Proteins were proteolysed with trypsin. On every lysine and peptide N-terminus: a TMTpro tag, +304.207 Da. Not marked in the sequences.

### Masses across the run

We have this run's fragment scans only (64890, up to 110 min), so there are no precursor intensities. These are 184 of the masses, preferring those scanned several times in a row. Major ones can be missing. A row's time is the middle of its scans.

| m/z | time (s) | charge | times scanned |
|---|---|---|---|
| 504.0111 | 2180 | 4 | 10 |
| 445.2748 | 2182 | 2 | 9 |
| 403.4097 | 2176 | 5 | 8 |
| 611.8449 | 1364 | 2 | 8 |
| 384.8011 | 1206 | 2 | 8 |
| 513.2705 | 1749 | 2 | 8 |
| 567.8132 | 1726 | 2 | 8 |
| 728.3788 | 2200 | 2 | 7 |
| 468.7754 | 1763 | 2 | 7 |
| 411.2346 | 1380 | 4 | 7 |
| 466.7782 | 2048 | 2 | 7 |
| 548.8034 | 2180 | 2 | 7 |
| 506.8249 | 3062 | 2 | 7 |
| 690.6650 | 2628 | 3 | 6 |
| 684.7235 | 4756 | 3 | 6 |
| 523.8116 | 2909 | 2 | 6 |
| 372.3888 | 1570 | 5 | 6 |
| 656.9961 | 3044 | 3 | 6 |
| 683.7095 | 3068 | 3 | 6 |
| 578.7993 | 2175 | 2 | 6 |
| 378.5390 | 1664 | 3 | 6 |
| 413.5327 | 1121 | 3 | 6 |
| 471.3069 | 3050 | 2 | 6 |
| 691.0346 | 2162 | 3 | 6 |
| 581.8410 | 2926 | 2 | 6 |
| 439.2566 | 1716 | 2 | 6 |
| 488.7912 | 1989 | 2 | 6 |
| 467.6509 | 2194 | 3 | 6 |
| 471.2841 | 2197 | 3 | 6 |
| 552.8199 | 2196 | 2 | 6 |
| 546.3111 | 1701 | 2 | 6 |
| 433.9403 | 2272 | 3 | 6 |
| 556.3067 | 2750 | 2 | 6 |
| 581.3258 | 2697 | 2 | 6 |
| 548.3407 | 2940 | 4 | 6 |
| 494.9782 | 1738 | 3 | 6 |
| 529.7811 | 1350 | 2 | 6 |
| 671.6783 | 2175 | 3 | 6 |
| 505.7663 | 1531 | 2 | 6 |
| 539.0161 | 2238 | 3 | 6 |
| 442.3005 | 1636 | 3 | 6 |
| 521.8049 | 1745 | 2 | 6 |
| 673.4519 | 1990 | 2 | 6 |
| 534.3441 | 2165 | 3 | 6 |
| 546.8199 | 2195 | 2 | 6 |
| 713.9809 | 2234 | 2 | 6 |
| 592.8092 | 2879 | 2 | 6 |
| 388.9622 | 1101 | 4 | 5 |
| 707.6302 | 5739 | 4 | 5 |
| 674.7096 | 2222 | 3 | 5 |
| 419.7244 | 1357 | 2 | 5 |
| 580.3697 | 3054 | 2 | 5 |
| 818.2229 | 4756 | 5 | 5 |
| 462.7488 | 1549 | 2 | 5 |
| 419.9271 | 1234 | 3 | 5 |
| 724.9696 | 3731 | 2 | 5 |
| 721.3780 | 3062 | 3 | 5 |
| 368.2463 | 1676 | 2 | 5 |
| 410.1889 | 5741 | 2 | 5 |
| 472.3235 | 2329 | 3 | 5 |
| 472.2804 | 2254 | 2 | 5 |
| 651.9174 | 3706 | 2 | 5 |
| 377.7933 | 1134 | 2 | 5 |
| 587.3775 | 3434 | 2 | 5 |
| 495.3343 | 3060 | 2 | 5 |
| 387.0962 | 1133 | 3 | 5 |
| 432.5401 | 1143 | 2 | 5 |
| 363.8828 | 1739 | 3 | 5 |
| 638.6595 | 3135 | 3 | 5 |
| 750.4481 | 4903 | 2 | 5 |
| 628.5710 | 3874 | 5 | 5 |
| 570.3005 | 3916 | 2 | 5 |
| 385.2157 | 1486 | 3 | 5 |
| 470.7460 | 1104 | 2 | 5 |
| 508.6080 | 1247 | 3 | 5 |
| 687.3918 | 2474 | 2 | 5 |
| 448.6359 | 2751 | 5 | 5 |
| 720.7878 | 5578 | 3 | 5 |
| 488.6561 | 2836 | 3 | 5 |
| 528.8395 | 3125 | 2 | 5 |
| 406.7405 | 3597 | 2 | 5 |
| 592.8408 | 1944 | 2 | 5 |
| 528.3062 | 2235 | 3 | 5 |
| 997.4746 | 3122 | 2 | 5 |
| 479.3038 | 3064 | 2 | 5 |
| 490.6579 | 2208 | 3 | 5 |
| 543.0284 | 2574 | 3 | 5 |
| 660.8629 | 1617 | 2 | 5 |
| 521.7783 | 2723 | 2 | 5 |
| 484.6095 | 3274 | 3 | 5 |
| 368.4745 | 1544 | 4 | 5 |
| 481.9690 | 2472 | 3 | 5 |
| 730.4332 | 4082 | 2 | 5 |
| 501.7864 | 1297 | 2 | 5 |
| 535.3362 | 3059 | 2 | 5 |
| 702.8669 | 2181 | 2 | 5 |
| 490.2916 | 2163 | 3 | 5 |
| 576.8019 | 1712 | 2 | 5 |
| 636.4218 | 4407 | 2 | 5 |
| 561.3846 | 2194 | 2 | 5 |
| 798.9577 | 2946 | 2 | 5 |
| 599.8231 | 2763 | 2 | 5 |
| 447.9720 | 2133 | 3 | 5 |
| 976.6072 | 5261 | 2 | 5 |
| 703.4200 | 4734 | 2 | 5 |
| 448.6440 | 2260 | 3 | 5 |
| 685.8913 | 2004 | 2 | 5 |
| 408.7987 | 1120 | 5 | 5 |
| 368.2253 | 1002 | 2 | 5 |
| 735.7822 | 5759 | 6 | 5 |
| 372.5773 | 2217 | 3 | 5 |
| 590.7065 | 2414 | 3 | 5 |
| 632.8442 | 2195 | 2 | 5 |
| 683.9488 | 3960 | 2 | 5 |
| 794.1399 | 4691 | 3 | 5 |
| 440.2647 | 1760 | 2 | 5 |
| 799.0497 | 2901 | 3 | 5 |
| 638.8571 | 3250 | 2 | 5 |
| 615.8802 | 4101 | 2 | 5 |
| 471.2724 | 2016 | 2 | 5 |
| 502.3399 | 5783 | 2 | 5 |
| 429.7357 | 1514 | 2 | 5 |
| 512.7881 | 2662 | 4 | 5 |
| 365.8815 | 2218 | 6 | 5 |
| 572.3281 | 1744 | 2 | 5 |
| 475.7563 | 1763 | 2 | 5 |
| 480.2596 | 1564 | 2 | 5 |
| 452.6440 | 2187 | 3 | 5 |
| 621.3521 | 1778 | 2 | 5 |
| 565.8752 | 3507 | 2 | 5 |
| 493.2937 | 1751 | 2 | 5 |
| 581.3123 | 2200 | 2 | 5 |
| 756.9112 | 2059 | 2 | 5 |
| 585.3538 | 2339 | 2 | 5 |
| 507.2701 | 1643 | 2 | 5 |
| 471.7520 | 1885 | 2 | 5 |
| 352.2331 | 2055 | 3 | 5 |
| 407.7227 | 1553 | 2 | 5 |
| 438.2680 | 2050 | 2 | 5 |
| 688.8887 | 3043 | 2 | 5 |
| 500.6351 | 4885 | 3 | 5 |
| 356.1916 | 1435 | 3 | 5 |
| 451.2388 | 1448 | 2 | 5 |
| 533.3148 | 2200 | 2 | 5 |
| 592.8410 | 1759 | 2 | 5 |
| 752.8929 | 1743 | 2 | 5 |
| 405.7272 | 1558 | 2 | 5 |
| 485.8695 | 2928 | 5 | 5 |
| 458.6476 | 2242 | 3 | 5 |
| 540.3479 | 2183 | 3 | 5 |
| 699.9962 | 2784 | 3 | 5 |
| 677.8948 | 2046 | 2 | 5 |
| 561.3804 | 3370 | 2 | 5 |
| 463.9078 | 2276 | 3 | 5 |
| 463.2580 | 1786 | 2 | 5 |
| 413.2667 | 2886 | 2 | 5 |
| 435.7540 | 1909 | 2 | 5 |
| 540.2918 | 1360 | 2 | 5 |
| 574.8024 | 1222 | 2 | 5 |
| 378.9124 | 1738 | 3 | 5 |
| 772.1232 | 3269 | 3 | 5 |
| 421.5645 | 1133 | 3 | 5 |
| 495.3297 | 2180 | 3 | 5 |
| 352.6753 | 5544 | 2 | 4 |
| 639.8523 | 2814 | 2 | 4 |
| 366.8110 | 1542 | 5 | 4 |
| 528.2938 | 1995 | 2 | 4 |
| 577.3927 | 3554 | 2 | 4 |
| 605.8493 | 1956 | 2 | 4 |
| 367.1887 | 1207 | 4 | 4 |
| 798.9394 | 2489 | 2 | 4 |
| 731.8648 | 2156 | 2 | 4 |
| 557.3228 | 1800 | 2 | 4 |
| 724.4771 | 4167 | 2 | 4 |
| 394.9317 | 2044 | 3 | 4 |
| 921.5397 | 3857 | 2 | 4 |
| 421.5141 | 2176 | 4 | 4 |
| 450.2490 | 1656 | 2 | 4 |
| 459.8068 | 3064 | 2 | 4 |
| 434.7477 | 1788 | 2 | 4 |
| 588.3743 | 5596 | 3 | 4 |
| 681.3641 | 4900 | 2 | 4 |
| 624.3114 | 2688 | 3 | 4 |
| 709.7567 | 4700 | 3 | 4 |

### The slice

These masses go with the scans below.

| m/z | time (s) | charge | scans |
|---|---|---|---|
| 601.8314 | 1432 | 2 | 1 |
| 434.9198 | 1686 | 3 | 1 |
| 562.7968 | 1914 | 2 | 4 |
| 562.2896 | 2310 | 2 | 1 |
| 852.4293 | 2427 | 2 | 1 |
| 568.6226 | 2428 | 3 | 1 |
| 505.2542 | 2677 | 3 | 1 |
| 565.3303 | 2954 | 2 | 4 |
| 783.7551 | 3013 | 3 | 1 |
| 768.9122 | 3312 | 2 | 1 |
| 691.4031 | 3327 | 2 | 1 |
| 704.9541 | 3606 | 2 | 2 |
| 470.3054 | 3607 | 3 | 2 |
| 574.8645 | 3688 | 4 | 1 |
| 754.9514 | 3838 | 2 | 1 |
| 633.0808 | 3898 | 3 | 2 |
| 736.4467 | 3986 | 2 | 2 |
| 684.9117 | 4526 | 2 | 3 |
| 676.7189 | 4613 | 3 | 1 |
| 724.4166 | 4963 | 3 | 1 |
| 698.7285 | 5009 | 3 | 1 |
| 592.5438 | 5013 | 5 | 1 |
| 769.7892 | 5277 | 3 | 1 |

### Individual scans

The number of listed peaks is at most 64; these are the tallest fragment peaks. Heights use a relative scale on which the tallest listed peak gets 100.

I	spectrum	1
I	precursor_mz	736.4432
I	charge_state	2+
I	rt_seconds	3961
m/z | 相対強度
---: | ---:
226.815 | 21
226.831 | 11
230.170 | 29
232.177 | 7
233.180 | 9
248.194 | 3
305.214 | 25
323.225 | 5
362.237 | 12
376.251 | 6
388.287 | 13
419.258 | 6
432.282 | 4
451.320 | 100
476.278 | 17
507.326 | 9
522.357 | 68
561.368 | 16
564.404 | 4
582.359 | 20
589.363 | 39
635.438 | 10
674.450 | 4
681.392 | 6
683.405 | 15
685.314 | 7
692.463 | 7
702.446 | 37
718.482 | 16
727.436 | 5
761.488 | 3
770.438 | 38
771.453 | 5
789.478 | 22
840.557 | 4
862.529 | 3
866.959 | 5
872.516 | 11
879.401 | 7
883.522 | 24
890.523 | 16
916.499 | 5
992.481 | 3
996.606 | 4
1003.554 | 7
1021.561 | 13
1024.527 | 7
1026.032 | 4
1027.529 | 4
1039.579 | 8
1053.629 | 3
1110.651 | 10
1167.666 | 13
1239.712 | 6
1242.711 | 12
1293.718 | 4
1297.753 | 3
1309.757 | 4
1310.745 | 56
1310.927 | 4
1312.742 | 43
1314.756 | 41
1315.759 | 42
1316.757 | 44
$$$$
Ions assigned: y1 (451.320) | y2 (582.359) | y3 (683.405) | y4 (770.438) | y5 (883.522) | y6 (996.606) | y7 (1053.629) | y8 (1110.651) | b1 (362.237) | b2 (419.258) | b3 (476.278) | b4 (589.363) | b5 (702.446) | b6 (789.478) | b7 (890.523) | b8 (1021.561) | b7-H2O (872.516) | b8-H2O (1003.554) | a4 (561.368) | a5 (674.450) | a6 (761.488) | a7 (862.529) | precursor-H2O^2+ (727.436) | cleaved tag (305.214)
Leading candidate: GGGILSTMK (0.99)

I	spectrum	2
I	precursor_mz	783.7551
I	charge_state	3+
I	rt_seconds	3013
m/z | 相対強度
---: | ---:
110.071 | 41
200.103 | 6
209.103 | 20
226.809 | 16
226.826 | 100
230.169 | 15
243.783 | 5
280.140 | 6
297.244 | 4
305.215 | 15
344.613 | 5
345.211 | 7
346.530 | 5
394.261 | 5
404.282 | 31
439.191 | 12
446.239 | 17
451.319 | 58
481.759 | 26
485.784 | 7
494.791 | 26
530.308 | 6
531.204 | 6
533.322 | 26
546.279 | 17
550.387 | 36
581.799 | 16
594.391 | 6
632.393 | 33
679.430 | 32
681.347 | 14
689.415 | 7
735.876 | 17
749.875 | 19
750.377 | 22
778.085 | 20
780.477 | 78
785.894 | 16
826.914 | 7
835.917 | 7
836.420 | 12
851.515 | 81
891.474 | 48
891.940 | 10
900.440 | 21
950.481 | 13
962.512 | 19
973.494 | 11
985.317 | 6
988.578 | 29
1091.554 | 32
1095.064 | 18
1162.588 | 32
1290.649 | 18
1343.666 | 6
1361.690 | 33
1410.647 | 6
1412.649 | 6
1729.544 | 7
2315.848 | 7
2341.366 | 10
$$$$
Ions assigned: y1 (451.319) | y2 (550.387) | y3 (679.430) | y4 (780.477) | y5 (851.515) | y6 (988.578) | y6^2+ (494.791) | y7^2+ (530.308) | y16^2+ (973.494) | b1 (404.282) | b2 (533.322) | b3 (632.393) | b4 (689.415) | b6 (891.474) | b7 (962.512) | b8 (1091.554) | b9 (1162.588) | b10 (1290.649) | b11 (1361.690) | b12^2+ (749.875) | b14^2+ (835.917) | b15^2+ (900.440) | y6-H2O^2+ (485.784) | b11-H2O (1343.666) | b14-H2O^2+ (826.914) | precursor-NH3^3+ (778.085) | int. AQ (200.103) | int. AH (209.103) | int. AHA (280.140) | int. HATE (439.191) | immonium H (110.071) | cleaved tag (305.215) | b12^2+ iso1 (750.377) | b14^2+ iso1 (836.420)
Leading candidate: VEVGSDAEAQAHATEVK (0.99)

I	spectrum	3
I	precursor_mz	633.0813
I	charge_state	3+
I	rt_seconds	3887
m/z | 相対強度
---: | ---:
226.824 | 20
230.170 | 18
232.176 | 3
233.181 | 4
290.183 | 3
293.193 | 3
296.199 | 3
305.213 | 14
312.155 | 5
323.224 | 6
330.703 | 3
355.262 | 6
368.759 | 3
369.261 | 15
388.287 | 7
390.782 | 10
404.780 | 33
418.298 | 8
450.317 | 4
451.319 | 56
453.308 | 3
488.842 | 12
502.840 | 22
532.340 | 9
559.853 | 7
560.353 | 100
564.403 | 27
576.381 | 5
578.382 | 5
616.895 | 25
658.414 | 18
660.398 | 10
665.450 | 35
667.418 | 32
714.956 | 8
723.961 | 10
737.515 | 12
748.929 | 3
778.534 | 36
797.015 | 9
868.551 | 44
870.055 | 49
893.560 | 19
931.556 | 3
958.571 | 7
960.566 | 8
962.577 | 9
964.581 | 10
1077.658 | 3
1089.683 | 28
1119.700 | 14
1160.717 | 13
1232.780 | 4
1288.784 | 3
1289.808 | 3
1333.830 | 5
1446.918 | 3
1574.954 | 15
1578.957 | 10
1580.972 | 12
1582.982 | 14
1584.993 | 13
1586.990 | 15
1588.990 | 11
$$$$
Ions assigned: y1 (451.319) | y2 (564.403) | y3 (665.450) | y4 (778.534) | y5 (893.560) | y7 (1089.683) | y8 (1160.717) | b1 (737.515) | b1^2+ (369.261) | b2^2+ (404.780) | b3^2+ (453.308) | b4^2+ (502.840) | b5 (1119.700) | b5^2+ (560.353) | b6 (1232.780) | b6^2+ (616.895) | b7 (1333.830) | b7^2+ (667.418) | b8 (1446.918) | b8^2+ (723.961) | b7-H2O^2+ (658.414) | b8-H2O^2+ (714.956) | int. PVD (312.155) | cleaved tag (305.213)
Leading candidate: KAPVDITIK (0.99)

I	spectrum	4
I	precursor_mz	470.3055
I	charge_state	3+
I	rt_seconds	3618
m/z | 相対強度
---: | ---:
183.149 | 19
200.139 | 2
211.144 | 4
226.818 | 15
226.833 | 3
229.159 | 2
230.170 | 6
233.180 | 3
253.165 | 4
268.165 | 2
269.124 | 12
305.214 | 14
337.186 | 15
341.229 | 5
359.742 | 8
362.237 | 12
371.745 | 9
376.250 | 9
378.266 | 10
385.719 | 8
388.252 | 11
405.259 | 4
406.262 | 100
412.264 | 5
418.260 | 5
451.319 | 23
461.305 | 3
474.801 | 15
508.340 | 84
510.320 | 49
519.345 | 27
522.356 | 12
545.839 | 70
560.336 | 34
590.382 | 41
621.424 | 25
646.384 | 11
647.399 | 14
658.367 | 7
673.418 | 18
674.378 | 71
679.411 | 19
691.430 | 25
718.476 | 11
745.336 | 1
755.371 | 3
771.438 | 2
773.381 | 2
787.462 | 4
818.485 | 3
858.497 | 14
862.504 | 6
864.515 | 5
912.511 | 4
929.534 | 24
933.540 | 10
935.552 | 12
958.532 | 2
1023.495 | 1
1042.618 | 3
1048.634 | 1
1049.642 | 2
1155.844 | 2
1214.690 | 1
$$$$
Ions assigned: y1 (451.319) | y2 (508.340) | y3 (621.424) | y4 (718.476) | y4^2+ (359.742) | b1 (406.262) | b2 (519.345) | b3 (590.382) | b4 (691.430) | b4-H2O (673.418) | a1 (378.266) | int. PIG (268.165) | cleaved tag (305.214)
Leading candidate: TLATPIGK (0.99)
Likely co-fragmented peptide: TPGNIAAIRPMK, charge 4, m/z 470.04; its peaks: b3 (560.336) | b4 (674.378) | y3 (679.411) | b5 (787.462) | b6 (858.497) | b7 (929.534) | b8 (1042.618)

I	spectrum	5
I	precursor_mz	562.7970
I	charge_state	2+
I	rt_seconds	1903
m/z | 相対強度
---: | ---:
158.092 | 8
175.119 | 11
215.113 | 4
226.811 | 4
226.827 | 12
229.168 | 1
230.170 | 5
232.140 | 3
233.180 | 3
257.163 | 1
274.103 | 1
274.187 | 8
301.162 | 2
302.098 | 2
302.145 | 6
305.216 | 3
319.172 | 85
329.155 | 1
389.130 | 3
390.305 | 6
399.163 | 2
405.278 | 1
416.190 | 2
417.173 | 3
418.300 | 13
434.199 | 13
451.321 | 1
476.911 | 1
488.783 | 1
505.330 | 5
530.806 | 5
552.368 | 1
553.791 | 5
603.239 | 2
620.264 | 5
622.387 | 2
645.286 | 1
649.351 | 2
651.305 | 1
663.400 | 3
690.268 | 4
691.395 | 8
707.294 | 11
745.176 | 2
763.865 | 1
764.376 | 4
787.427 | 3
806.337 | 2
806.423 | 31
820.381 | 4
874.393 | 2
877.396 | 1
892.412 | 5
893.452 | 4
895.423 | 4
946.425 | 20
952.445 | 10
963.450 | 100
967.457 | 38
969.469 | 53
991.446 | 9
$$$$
Ions assigned: y1 (175.119) | y2 (232.140) | y3 (319.172) | y4 (434.199) | y6 (620.264) | y7 (707.294) | b1 (418.300) | b2 (505.330) | b4 (691.395) | b5 (806.423) | b6 (893.452) | y1-NH3 (158.092) | y2-NH3 (215.113) | y3-H2O (301.162) | y3-NH3 (302.145) | y4-H2O (416.190) | y4-NH3 (417.173) | y6-NH3 (603.239) | y7-NH3 (690.268) | a1 (390.305) | a4 (663.400) | precursor-H2O^2+ (553.791) | int. SGE (274.103) | int. GED (302.098) | int. SGED (389.130) | cleaved tag (305.216)
Leading candidate: LSGEDSGR (0.99)

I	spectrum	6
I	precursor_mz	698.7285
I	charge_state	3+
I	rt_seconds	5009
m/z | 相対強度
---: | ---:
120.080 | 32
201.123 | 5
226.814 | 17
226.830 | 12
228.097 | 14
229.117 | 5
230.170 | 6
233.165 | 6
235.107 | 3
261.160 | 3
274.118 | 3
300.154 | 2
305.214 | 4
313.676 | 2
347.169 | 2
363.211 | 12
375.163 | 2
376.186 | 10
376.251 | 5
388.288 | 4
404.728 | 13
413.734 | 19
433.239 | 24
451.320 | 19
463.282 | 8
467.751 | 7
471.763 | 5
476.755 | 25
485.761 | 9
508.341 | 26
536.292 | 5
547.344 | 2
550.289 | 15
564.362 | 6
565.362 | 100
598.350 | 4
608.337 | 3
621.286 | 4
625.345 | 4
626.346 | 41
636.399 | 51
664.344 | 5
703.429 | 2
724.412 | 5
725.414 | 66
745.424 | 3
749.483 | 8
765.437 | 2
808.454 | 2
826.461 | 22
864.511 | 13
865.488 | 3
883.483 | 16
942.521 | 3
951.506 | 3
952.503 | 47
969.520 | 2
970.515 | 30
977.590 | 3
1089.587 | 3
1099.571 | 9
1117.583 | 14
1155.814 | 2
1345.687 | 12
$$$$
Ions assigned: y1 (451.320) | y2 (508.341) | y3 (565.362) | y4 (636.399) | y5 (749.483) | y6 (864.511) | y7 (977.590) | b1 (376.251) | b2 (463.282) | b3 (626.346) | b4 (725.414) | b5 (826.461) | b6 (883.483) | b7 (970.515) | b8 (1117.583) | b10 (1345.687) | b3-H2O (608.337) | b5-H2O (808.454) | b7-H2O (952.503) | b8-H2O (1099.571) | a3 (598.350) | a7 (942.521) | a8 (1089.587) | int. VT (201.123) | int. ID (229.117) | int. FI-CO (233.165) | int. SF (235.107) | int. FI (261.160) | int. DLA (300.154) | int. FID (376.186) | immonium F (120.080) | cleaved tag (305.214)
Leading candidate: ASYVTGSFIDLAGGK (0.99)

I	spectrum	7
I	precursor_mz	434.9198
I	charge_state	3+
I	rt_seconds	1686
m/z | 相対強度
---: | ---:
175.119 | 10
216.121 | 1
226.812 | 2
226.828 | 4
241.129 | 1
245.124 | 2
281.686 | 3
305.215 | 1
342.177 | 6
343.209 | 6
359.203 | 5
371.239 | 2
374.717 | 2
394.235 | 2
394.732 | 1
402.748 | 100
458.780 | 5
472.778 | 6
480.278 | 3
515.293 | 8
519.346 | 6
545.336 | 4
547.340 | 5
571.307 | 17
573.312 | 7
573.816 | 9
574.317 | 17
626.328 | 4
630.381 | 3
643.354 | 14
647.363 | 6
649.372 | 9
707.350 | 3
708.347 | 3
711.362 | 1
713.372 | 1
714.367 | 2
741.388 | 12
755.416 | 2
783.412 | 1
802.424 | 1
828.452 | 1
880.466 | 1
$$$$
Ions assigned: y1 (175.119) | y3 (359.203) | y5 (515.293) | y7 (741.388) | b2^2+ (281.686) | b4^2+ (394.732) | b6^2+ (472.778) | y2-NH3 (245.124) | y3-NH3 (342.177) | y6-H2O (626.328) | y8-NH3 (880.466) | b2-NH3 (545.336) | b5-NH3 (828.452) | cleaved tag (305.215)
Leading candidate: TRPEGVPSR (0.98)

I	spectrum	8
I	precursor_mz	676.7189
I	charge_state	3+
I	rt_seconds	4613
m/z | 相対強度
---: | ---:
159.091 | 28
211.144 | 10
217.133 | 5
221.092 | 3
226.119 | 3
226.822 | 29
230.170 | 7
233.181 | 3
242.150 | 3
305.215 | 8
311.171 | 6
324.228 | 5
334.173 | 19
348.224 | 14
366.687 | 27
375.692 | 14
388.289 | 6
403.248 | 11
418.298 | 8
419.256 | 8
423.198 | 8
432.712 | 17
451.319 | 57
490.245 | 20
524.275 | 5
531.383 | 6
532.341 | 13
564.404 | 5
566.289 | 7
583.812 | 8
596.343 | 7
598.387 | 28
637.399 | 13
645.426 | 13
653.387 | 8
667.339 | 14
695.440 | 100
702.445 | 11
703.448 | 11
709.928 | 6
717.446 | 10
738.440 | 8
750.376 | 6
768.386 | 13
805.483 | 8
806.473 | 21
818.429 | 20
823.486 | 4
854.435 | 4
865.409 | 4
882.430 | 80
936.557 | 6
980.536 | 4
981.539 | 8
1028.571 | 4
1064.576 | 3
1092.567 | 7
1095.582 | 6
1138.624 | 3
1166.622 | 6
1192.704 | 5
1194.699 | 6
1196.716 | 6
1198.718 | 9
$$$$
Ions assigned: y1 (451.319) | y2 (598.387) | y3 (695.440) | y3^2+ (348.224) | b2 (566.289) | b3 (667.339) | b4 (768.386) | b5 (882.430) | b7 (1092.567) | y4-H2O (805.483) | y4-NH3 (806.473) | b4-H2O (750.376) | b5-CH4SO (818.429) | b5-NH3 (865.409) | b7-CH4SO (1028.571) | a5 (854.435) | a7 (1064.576) | int. PL (211.144) | int. QP (226.119) | int. LQ (242.150) | int. PLL (324.228) | cleaved tag (305.215)
Leading candidate: M(ox)NTTNPLLQPFK (0.99)

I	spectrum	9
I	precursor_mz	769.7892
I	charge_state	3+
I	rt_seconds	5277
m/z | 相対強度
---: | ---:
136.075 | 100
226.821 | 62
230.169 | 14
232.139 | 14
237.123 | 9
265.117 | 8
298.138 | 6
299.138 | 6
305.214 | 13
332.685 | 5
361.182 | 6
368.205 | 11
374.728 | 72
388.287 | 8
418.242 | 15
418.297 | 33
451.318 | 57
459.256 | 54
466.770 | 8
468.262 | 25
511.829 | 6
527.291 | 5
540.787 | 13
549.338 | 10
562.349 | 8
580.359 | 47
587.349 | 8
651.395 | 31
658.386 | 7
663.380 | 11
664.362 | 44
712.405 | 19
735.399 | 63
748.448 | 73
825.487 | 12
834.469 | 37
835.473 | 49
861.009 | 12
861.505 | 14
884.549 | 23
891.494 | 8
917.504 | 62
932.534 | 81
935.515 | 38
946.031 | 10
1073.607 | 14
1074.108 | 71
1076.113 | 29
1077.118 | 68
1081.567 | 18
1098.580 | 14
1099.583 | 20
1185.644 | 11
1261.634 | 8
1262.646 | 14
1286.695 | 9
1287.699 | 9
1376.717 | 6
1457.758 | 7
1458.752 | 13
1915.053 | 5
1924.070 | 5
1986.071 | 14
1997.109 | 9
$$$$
Ions assigned: y2 (232.139) | y3 (361.182) | y5 (587.349) | y6 (658.386) | y8 (884.549) | y11 (1185.644) | y12 (1286.695) | y14 (1457.758) | b1 (418.297) | b8^2+ (712.405) | b10^2+ (825.487) | b11^2+ (861.009) | cleaved tag (305.214) | b11^2+ iso1 (861.505) | y12 iso1 (1287.699)
Leading candidate: LKGNTGEN(deam)LLALLEGR (0.60) / LKGN(deam)TGENLLALLEGR (0.30)
Same sequence; the site is what is uncertain.

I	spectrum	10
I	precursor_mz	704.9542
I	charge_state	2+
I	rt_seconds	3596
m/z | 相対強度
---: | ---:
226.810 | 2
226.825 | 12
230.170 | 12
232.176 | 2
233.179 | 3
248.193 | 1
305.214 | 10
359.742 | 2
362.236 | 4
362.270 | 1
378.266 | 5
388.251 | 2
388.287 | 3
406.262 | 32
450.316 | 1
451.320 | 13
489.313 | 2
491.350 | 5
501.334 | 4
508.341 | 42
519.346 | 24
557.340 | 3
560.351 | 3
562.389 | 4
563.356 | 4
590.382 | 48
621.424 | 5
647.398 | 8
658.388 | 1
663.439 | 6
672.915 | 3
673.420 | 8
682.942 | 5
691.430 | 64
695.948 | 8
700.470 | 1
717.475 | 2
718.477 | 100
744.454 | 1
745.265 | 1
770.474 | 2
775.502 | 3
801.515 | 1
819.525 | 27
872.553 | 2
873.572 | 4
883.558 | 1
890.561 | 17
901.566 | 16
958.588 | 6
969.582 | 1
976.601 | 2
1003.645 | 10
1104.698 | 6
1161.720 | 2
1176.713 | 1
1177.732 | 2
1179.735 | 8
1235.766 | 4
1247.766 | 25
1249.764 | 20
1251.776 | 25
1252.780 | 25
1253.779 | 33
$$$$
Same neutral mass as scan 4, at another charge and at about the same time. Shared peaks include scan 4's b2, b3, b4, y1, y2, y3, y4 and y4^2+.
Ions assigned: y1 (451.320) | y2 (508.341) | y3 (621.424) | y4 (718.477) | y4^2+ (359.742) | y5 (819.525) | y6 (890.561) | y7 (1003.645) | b1 (406.262) | b2 (519.346) | b3 (590.382) | b4 (691.430) | b6 (901.566) | b7 (958.588) | y4-H2O (700.470) | y5-H2O (801.515) | y6-H2O (872.553) | b2-H2O (501.334) | b4-H2O (673.420) | b5-H2O (770.474) | b6-H2O (883.558) | a1 (378.266) | a2 (491.350) | a3 (562.389) | a4 (663.439) | a6 (873.572) | precursor-H2O^2+ (695.948) | cleaved tag (305.214)
Leading candidate: TLATPIGK (0.99)

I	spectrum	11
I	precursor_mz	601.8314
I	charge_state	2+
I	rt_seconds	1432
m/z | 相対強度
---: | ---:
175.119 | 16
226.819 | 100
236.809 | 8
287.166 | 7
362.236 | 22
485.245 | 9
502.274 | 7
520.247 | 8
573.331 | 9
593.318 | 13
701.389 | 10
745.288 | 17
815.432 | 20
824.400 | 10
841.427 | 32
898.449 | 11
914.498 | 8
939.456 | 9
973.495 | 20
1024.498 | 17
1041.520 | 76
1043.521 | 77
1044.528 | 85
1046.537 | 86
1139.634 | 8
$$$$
Ions assigned: y1 (175.119) | y4 (502.274) | y8 (841.427) | b1 (362.236) | b4 (573.331) | b5 (701.389) | b6 (815.432) | b7 (914.498) | y4-NH3 (485.245) | y8-NH3 (824.400) | precursor-NH3^2+ (593.318)
Leading candidate: GPGGQNVNR (0.99)

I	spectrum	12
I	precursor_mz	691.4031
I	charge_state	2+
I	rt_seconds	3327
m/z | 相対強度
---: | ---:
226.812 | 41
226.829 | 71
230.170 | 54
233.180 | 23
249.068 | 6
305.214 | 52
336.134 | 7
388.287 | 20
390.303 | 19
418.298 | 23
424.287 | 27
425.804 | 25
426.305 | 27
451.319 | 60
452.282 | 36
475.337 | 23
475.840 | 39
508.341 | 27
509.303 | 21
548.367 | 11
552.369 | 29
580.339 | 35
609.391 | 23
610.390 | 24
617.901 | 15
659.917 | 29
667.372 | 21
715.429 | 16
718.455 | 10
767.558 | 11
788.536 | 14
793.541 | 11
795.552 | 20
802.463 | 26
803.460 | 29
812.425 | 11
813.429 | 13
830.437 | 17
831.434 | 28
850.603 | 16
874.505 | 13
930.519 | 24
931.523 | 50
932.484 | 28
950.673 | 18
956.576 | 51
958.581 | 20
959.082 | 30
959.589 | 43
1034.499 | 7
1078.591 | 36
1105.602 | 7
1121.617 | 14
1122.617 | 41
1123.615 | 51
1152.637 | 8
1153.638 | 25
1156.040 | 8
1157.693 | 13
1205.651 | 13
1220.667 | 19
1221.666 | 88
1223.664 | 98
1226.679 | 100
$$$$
Ions assigned: y1 (451.319) | y2 (552.369) | y3 (715.429) | y4 (802.463) | y6 (930.519) | b1 (452.282) | b2 (509.303) | b3 (580.339) | b4 (667.372) | b5 (830.437) | b5-H2O (812.425) | a1 (424.287) | cleaved tag (305.214)
Leading candidate: FGASYTK (0.99)

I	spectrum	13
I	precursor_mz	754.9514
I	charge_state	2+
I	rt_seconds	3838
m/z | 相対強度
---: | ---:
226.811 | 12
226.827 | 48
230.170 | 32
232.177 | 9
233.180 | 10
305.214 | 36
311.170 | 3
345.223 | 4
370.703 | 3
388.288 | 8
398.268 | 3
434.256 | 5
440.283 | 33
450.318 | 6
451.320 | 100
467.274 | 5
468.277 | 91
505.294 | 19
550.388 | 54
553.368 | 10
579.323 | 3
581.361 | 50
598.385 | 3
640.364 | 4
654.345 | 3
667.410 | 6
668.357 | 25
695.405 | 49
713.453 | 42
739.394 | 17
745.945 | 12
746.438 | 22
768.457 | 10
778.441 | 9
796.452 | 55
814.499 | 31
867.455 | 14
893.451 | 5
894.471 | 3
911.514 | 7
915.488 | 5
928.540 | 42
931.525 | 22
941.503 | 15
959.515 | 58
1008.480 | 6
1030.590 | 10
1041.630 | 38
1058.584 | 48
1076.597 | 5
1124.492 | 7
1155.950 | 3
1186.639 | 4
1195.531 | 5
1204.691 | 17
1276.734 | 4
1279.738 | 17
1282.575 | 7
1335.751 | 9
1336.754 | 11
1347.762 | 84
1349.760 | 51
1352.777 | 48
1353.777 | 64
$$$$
Ions assigned: y1 (451.320) | y2 (550.388) | y3 (713.453) | y4 (814.499) | y5 (928.540) | y6 (1041.630) | b1 (468.277) | b2 (581.361) | b3 (695.405) | b4 (796.452) | b5 (959.515) | b6 (1058.584) | y5-NH3 (911.514) | b4-H2O (778.441) | b5-H2O (941.503) | a1 (440.283) | a2 (553.368) | a3 (667.410) | a4 (768.457) | a5 (931.525) | a6 (1030.590) | precursor-H2O^2+ (745.945) | precursor-NH3^2+ (746.438) | cleaved tag (305.214)
Leading candidate: YLNTYVK (0.99)
Likely co-fragmented peptide: EAYAQLSADDENASFAVR, charge 3, m/z 754.37; its peaks: y3 (345.223) | b2 (505.294) | y5 (579.323) | b3 (668.357) | b4 (739.394) | b5 (867.455) | y8 (893.451) | y9 (1008.480)

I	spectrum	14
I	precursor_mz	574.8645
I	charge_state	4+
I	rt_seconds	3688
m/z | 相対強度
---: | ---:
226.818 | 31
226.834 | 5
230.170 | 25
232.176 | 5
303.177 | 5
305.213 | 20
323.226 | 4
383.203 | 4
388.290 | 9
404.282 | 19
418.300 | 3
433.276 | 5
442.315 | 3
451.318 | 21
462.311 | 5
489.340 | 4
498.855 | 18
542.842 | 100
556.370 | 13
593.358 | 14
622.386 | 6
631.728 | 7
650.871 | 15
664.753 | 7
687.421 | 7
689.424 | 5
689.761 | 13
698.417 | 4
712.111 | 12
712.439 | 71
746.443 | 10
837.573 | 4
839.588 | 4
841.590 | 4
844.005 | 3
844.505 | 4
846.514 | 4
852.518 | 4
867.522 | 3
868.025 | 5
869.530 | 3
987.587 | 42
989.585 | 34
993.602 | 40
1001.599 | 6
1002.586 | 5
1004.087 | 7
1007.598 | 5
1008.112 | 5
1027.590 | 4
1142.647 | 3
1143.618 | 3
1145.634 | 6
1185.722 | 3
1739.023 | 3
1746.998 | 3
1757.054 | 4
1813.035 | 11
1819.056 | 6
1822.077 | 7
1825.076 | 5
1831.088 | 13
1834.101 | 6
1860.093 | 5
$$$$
Ions assigned: y1 (451.318) | y2^2+ (442.315) | y3^2+ (498.855) | y4^2+ (556.370) | y6^2+ (687.421) | y8^3+ (631.728) | b1 (404.282) | b3^2+ (462.311) | b5^2+ (593.358) | b6^2+ (650.871) | cleaved tag (305.213)
Leading candidate: VSKFDDLKK (0.99)

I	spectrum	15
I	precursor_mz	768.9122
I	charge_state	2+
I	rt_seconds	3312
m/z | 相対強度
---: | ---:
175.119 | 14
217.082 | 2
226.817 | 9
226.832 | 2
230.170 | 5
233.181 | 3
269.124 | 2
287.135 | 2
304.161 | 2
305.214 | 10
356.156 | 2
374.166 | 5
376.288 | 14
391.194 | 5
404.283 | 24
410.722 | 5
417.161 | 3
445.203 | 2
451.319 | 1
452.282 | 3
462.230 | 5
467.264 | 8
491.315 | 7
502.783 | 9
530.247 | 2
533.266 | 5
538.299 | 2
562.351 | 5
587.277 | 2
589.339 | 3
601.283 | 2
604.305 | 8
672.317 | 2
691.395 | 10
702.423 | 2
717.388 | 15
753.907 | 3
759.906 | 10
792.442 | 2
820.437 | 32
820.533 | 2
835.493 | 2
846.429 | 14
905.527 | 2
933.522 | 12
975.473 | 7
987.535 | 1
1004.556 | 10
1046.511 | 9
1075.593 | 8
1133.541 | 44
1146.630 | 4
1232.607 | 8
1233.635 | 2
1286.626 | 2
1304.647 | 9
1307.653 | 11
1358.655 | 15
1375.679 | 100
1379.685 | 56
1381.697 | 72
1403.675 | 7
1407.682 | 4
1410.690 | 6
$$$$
Ions assigned: y1 (175.119) | y2 (304.161) | y3 (391.194) | y4 (462.230) | y5 (533.266) | y6 (604.305) | y7 (717.388) | y8 (846.429) | y9 (975.473) | y10 (1046.511) | y11 (1133.541) | b1 (404.283) | b2 (491.315) | b3 (562.351) | b4 (691.395) | b5 (820.437) | b6 (933.522) | b7 (1004.556) | b8 (1075.593) | b9 (1146.630) | y2-NH3 (287.135) | y3-NH3 (374.166) | y4-NH3 (445.203) | y6-NH3 (587.277) | a1 (376.288) | a5 (792.442) | a6 (905.527) | precursor-H2O^2+ (759.906) | int. SE (217.082) | int. SAEE (417.161) | cleaved tag (305.214)
Leading candidate: VSAEEIAAASER (0.99)

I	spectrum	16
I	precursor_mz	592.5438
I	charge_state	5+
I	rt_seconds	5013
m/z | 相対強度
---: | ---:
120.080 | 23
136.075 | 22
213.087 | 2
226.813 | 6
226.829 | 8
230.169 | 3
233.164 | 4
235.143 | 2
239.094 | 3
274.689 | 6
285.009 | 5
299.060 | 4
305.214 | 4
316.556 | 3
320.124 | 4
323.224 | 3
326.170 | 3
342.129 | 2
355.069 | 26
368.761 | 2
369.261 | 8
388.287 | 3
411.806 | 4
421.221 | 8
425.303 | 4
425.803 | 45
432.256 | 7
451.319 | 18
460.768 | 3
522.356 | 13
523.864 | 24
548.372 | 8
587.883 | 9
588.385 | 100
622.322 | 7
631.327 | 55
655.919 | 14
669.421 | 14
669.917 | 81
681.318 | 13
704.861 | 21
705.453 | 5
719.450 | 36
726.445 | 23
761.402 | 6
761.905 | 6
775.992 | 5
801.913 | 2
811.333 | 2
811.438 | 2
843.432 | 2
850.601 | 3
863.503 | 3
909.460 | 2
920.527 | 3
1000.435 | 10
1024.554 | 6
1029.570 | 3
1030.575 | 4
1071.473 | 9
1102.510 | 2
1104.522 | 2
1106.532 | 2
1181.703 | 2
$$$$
Ions assigned: y1 (451.319) | y2 (522.356) | y3 (669.421) | y4 (726.445) | y5 (863.503) | y5^2+ (432.256) | y6 (920.527) | y6^2+ (460.768) | y9^2+ (631.327) | y9^3+ (421.221) | y10^2+ (704.861) | y11^2+ (761.402) | b1^2+ (369.261) | b2 (850.601) | b2^2+ (425.803) | b4^2+ (523.864) | b5^2+ (588.385) | b6^2+ (669.917) | b7^2+ (719.450) | b8^2+ (775.992) | y9-H2O^2+ (622.322) | int. PD (213.087) | int. PVE (326.170) | int. PDE (342.129) | immonium F (120.080) | immonium Y (136.075) | cleaved tag (305.214) | y11^2+ iso1 (761.905)
Leading candidate: KIPVEYVLFPDEGHGFAK (0.99)

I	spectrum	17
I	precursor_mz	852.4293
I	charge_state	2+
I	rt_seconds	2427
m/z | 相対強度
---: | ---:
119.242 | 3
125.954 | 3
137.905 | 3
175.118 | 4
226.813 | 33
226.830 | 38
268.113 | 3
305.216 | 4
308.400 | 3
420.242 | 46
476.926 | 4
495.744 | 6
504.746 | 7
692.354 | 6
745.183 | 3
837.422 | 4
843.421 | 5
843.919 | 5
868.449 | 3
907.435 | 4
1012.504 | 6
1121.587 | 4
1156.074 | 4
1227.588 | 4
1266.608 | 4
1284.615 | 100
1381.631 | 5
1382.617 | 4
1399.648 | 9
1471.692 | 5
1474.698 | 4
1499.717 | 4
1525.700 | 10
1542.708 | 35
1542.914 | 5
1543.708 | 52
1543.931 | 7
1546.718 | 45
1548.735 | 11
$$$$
Ions assigned: y1 (175.118) | y8 (868.449) | y10 (1012.504) | y12 (1227.588) | b1 (420.242) | b4 (692.354) | b7 (907.435) | b9 (1121.587) | b10 (1284.615) | b10-H2O (1266.608) | precursor-H2O^2+ (843.421) | precursor-NH3^2+ (843.919) | cleaved tag (305.216)
Leading candidate: N(deam)GSQSGATLYASSR (0.99)

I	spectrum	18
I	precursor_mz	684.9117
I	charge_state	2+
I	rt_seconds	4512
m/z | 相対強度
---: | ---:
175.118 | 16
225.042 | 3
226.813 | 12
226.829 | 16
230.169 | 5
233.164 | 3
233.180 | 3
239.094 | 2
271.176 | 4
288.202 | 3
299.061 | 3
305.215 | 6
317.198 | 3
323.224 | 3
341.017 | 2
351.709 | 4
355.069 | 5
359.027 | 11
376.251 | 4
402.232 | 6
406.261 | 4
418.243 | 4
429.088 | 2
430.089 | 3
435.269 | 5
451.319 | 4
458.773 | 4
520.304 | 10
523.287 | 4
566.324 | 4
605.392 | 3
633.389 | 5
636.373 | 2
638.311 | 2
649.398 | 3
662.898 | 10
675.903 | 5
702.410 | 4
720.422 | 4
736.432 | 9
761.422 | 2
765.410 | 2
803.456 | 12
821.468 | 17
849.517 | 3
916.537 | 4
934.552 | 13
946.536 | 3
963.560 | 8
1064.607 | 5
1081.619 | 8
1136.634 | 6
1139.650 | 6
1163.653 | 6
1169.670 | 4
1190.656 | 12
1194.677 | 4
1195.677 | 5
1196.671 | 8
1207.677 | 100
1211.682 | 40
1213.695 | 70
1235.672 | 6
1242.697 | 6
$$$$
Ions assigned: y1 (175.118) | y2 (288.202) | y3 (435.269) | y5 (649.398) | y6 (736.432) | y7 (849.517) | y8 (963.560) | b1 (406.261) | b2 (520.304) | b3 (633.389) | b4 (720.422) | b5 (821.468) | b6 (934.552) | b7 (1081.619) | y2-NH3 (271.176) | y3-NH3 (418.243) | y8-NH3 (946.536) | b4-H2O (702.410) | b5-H2O (803.456) | b6-H2O (916.537) | a3 (605.392) | precursor-H2O^2+ (675.903) | cleaved tag (305.215)
Leading candidate: TNISTIFIR (0.99)

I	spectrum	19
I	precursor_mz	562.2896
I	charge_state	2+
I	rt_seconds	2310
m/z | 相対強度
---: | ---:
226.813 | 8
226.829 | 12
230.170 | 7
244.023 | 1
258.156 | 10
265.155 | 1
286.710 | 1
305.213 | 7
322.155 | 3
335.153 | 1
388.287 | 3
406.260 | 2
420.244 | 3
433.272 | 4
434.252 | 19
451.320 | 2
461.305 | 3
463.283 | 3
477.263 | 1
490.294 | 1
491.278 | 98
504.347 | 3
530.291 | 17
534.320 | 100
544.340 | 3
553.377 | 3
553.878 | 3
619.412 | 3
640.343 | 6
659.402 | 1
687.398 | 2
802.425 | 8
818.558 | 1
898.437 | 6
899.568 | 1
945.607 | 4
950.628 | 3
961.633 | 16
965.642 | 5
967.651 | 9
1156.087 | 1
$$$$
Ions assigned: y2 (322.155) | b1 (420.244) | b2 (477.263) | b4 (687.398) | b5 (802.425) | y2-CH4SO (258.156) | y6-CH4SO (640.343) | a4 (659.402) | precursor-CH4SO^2+ (530.291) | cleaved tag (305.213)
Leading candidate: DGPLDM(ox)R (0.90)

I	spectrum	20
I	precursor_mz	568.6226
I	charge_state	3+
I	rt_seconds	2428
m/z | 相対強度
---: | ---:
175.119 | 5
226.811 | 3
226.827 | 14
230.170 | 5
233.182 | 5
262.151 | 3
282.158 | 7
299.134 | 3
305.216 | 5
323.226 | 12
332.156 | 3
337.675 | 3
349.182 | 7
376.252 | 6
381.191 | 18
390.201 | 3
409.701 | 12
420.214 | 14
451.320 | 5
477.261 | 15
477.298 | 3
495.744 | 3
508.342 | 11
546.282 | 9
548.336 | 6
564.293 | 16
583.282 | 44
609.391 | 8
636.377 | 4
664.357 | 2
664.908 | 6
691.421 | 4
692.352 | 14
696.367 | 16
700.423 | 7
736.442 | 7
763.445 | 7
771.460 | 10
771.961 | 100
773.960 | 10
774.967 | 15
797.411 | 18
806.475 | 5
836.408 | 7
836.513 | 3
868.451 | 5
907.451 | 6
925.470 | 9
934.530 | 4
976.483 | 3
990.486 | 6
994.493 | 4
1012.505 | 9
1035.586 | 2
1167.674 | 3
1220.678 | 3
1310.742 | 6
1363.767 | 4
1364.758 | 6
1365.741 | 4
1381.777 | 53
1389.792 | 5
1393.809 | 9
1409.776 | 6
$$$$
The same neutral mass as scan 17, in a different charge state and at about the same time. The peaks in common include that scan's b4, b7, y1, y8 and y10.
Ions assigned: y1 (175.119) | y2 (262.151) | y3 (349.182) | y5 (583.282) | y6 (696.367) | y7 (797.411) | y8 (868.451) | y9 (925.470) | y10 (1012.505) | b2 (477.261) | b3 (564.293) | b4 (692.352) | b6 (836.408) | b7 (907.451) | y3-NH3 (332.156) | y7-H2O^2+ (390.201) | y10-H2O (994.493) | b3-H2O (546.282) | b8-H2O (990.486) | a4 (664.357) | cleaved tag (305.216)
Leading candidate: N(deam)GSQSGATLYASSR (0.98)

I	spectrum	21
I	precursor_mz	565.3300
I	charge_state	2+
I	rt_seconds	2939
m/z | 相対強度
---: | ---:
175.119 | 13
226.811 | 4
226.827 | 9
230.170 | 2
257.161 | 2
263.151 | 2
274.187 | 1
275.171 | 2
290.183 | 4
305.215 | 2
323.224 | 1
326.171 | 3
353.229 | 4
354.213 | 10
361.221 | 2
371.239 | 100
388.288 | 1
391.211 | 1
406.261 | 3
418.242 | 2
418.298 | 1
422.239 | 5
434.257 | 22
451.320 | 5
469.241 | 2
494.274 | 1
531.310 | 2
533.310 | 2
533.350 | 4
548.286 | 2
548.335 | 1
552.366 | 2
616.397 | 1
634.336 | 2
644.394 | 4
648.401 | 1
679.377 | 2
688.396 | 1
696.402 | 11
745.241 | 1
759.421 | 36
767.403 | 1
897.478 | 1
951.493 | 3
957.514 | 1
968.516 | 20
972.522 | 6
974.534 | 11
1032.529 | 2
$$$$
Ions assigned: y1 (175.119) | y2 (274.187) | y3 (371.239) | y6 (696.402) | b1 (434.257) | b2 (531.310) | b3 (644.394) | b4 (759.421) | y2-NH3 (257.161) | y3-H2O (353.229) | y3-NH3 (354.213) | y4-NH3 (469.241) | y6-NH3 (679.377) | a1 (406.261) | a3 (616.397) | int. PLD (326.171) | cleaved tag (305.215)
Leading candidate: EPLDPVR (0.99)

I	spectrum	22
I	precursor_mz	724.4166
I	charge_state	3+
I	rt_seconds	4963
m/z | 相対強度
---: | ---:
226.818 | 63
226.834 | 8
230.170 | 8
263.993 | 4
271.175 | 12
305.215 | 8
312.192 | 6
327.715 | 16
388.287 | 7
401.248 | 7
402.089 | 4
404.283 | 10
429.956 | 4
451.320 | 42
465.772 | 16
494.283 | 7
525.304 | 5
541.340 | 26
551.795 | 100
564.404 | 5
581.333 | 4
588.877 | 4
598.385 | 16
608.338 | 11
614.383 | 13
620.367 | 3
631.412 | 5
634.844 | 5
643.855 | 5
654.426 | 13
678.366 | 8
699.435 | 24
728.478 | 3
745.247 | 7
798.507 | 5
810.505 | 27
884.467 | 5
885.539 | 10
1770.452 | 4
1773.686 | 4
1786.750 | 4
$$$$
Ions assigned: y1 (451.320) | y2 (598.385) | y3 (699.435) | y4 (798.507) | y5 (885.539) | b1 (404.283) | b2 (541.340) | b2^2+ (271.175) | b3 (654.426) | b3^2+ (327.715) | b4^2+ (401.248) | b5^2+ (465.772) | b6^2+ (494.283) | b7^2+ (551.795) | b8^2+ (608.338) | b9^2+ (643.855) | b9-H2O^2+ (634.844) | b10-H2O^2+ (678.366) | cleaved tag (305.215)
Leading candidate: VHIFEGDLASVTFK (0.99)

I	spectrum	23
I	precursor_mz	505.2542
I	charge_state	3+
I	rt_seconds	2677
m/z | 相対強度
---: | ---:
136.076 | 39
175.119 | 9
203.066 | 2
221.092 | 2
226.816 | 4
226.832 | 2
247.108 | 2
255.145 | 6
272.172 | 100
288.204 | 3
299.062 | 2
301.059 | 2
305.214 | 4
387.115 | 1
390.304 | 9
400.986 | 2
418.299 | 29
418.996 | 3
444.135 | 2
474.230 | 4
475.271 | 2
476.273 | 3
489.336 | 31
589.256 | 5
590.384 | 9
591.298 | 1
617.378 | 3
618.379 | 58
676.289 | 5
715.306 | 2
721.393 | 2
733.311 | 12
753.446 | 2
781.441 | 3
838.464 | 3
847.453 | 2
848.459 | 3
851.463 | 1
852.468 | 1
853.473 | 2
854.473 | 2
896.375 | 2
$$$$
Ions assigned: y1 (175.119) | y2 (272.172) | y4 (474.230) | y5 (589.256) | y6 (676.289) | y7 (733.311) | y8 (896.375) | b1 (418.299) | b2 (489.336) | b3 (618.379) | b4 (781.441) | b5 (838.464) | y2-NH3 (255.145) | y7-H2O (715.306) | a1 (390.304) | a3 (590.384) | a4 (753.446) | int. SD (203.066) | int. YG (221.092) | immonium Y (136.076) | cleaved tag (305.214)
Leading candidate: IAEYGSDSDPR (0.99)

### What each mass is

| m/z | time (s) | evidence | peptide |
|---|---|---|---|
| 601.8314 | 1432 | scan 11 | GPGGQNVNR |
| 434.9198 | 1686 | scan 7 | TRPEGVPSR |
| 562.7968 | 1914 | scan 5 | LSGEDSGR |
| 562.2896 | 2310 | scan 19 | DGPLDM(ox)R |
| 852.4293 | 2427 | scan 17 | N(deam)GSQSGATLYASSR |
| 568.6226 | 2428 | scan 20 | N(deam)GSQSGATLYASSR |
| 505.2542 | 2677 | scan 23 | IAEYGSDSDPR |
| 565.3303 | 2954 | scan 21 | EPLDPVR |
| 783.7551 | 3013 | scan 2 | VEVGSDAEAQAHATEVK |
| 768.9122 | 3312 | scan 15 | VSAEEIAAASER |
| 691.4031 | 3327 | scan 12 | FGASYTK |
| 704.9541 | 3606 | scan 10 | TLATPIGK |
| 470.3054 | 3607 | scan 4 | TLATPIGK |
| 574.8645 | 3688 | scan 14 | VSKFDDLKK |
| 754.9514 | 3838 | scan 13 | YLNTYVK |
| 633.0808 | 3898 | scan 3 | KAPVDITIK |
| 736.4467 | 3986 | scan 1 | GGGILSTMK |
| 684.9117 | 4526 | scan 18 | TNISTIFIR |
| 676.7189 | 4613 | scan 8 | M(ox)NTTNPLLQPFK |
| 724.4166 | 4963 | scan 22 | VHIFEGDLASVTFK |
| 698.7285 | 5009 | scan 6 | ASYVTGSFIDLAGGK |
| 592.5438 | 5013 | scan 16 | KIPVEYVLFPDEGHGFAK |
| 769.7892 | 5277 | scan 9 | LKGNTGEN(deam)LLALLEGR (site uncertain) |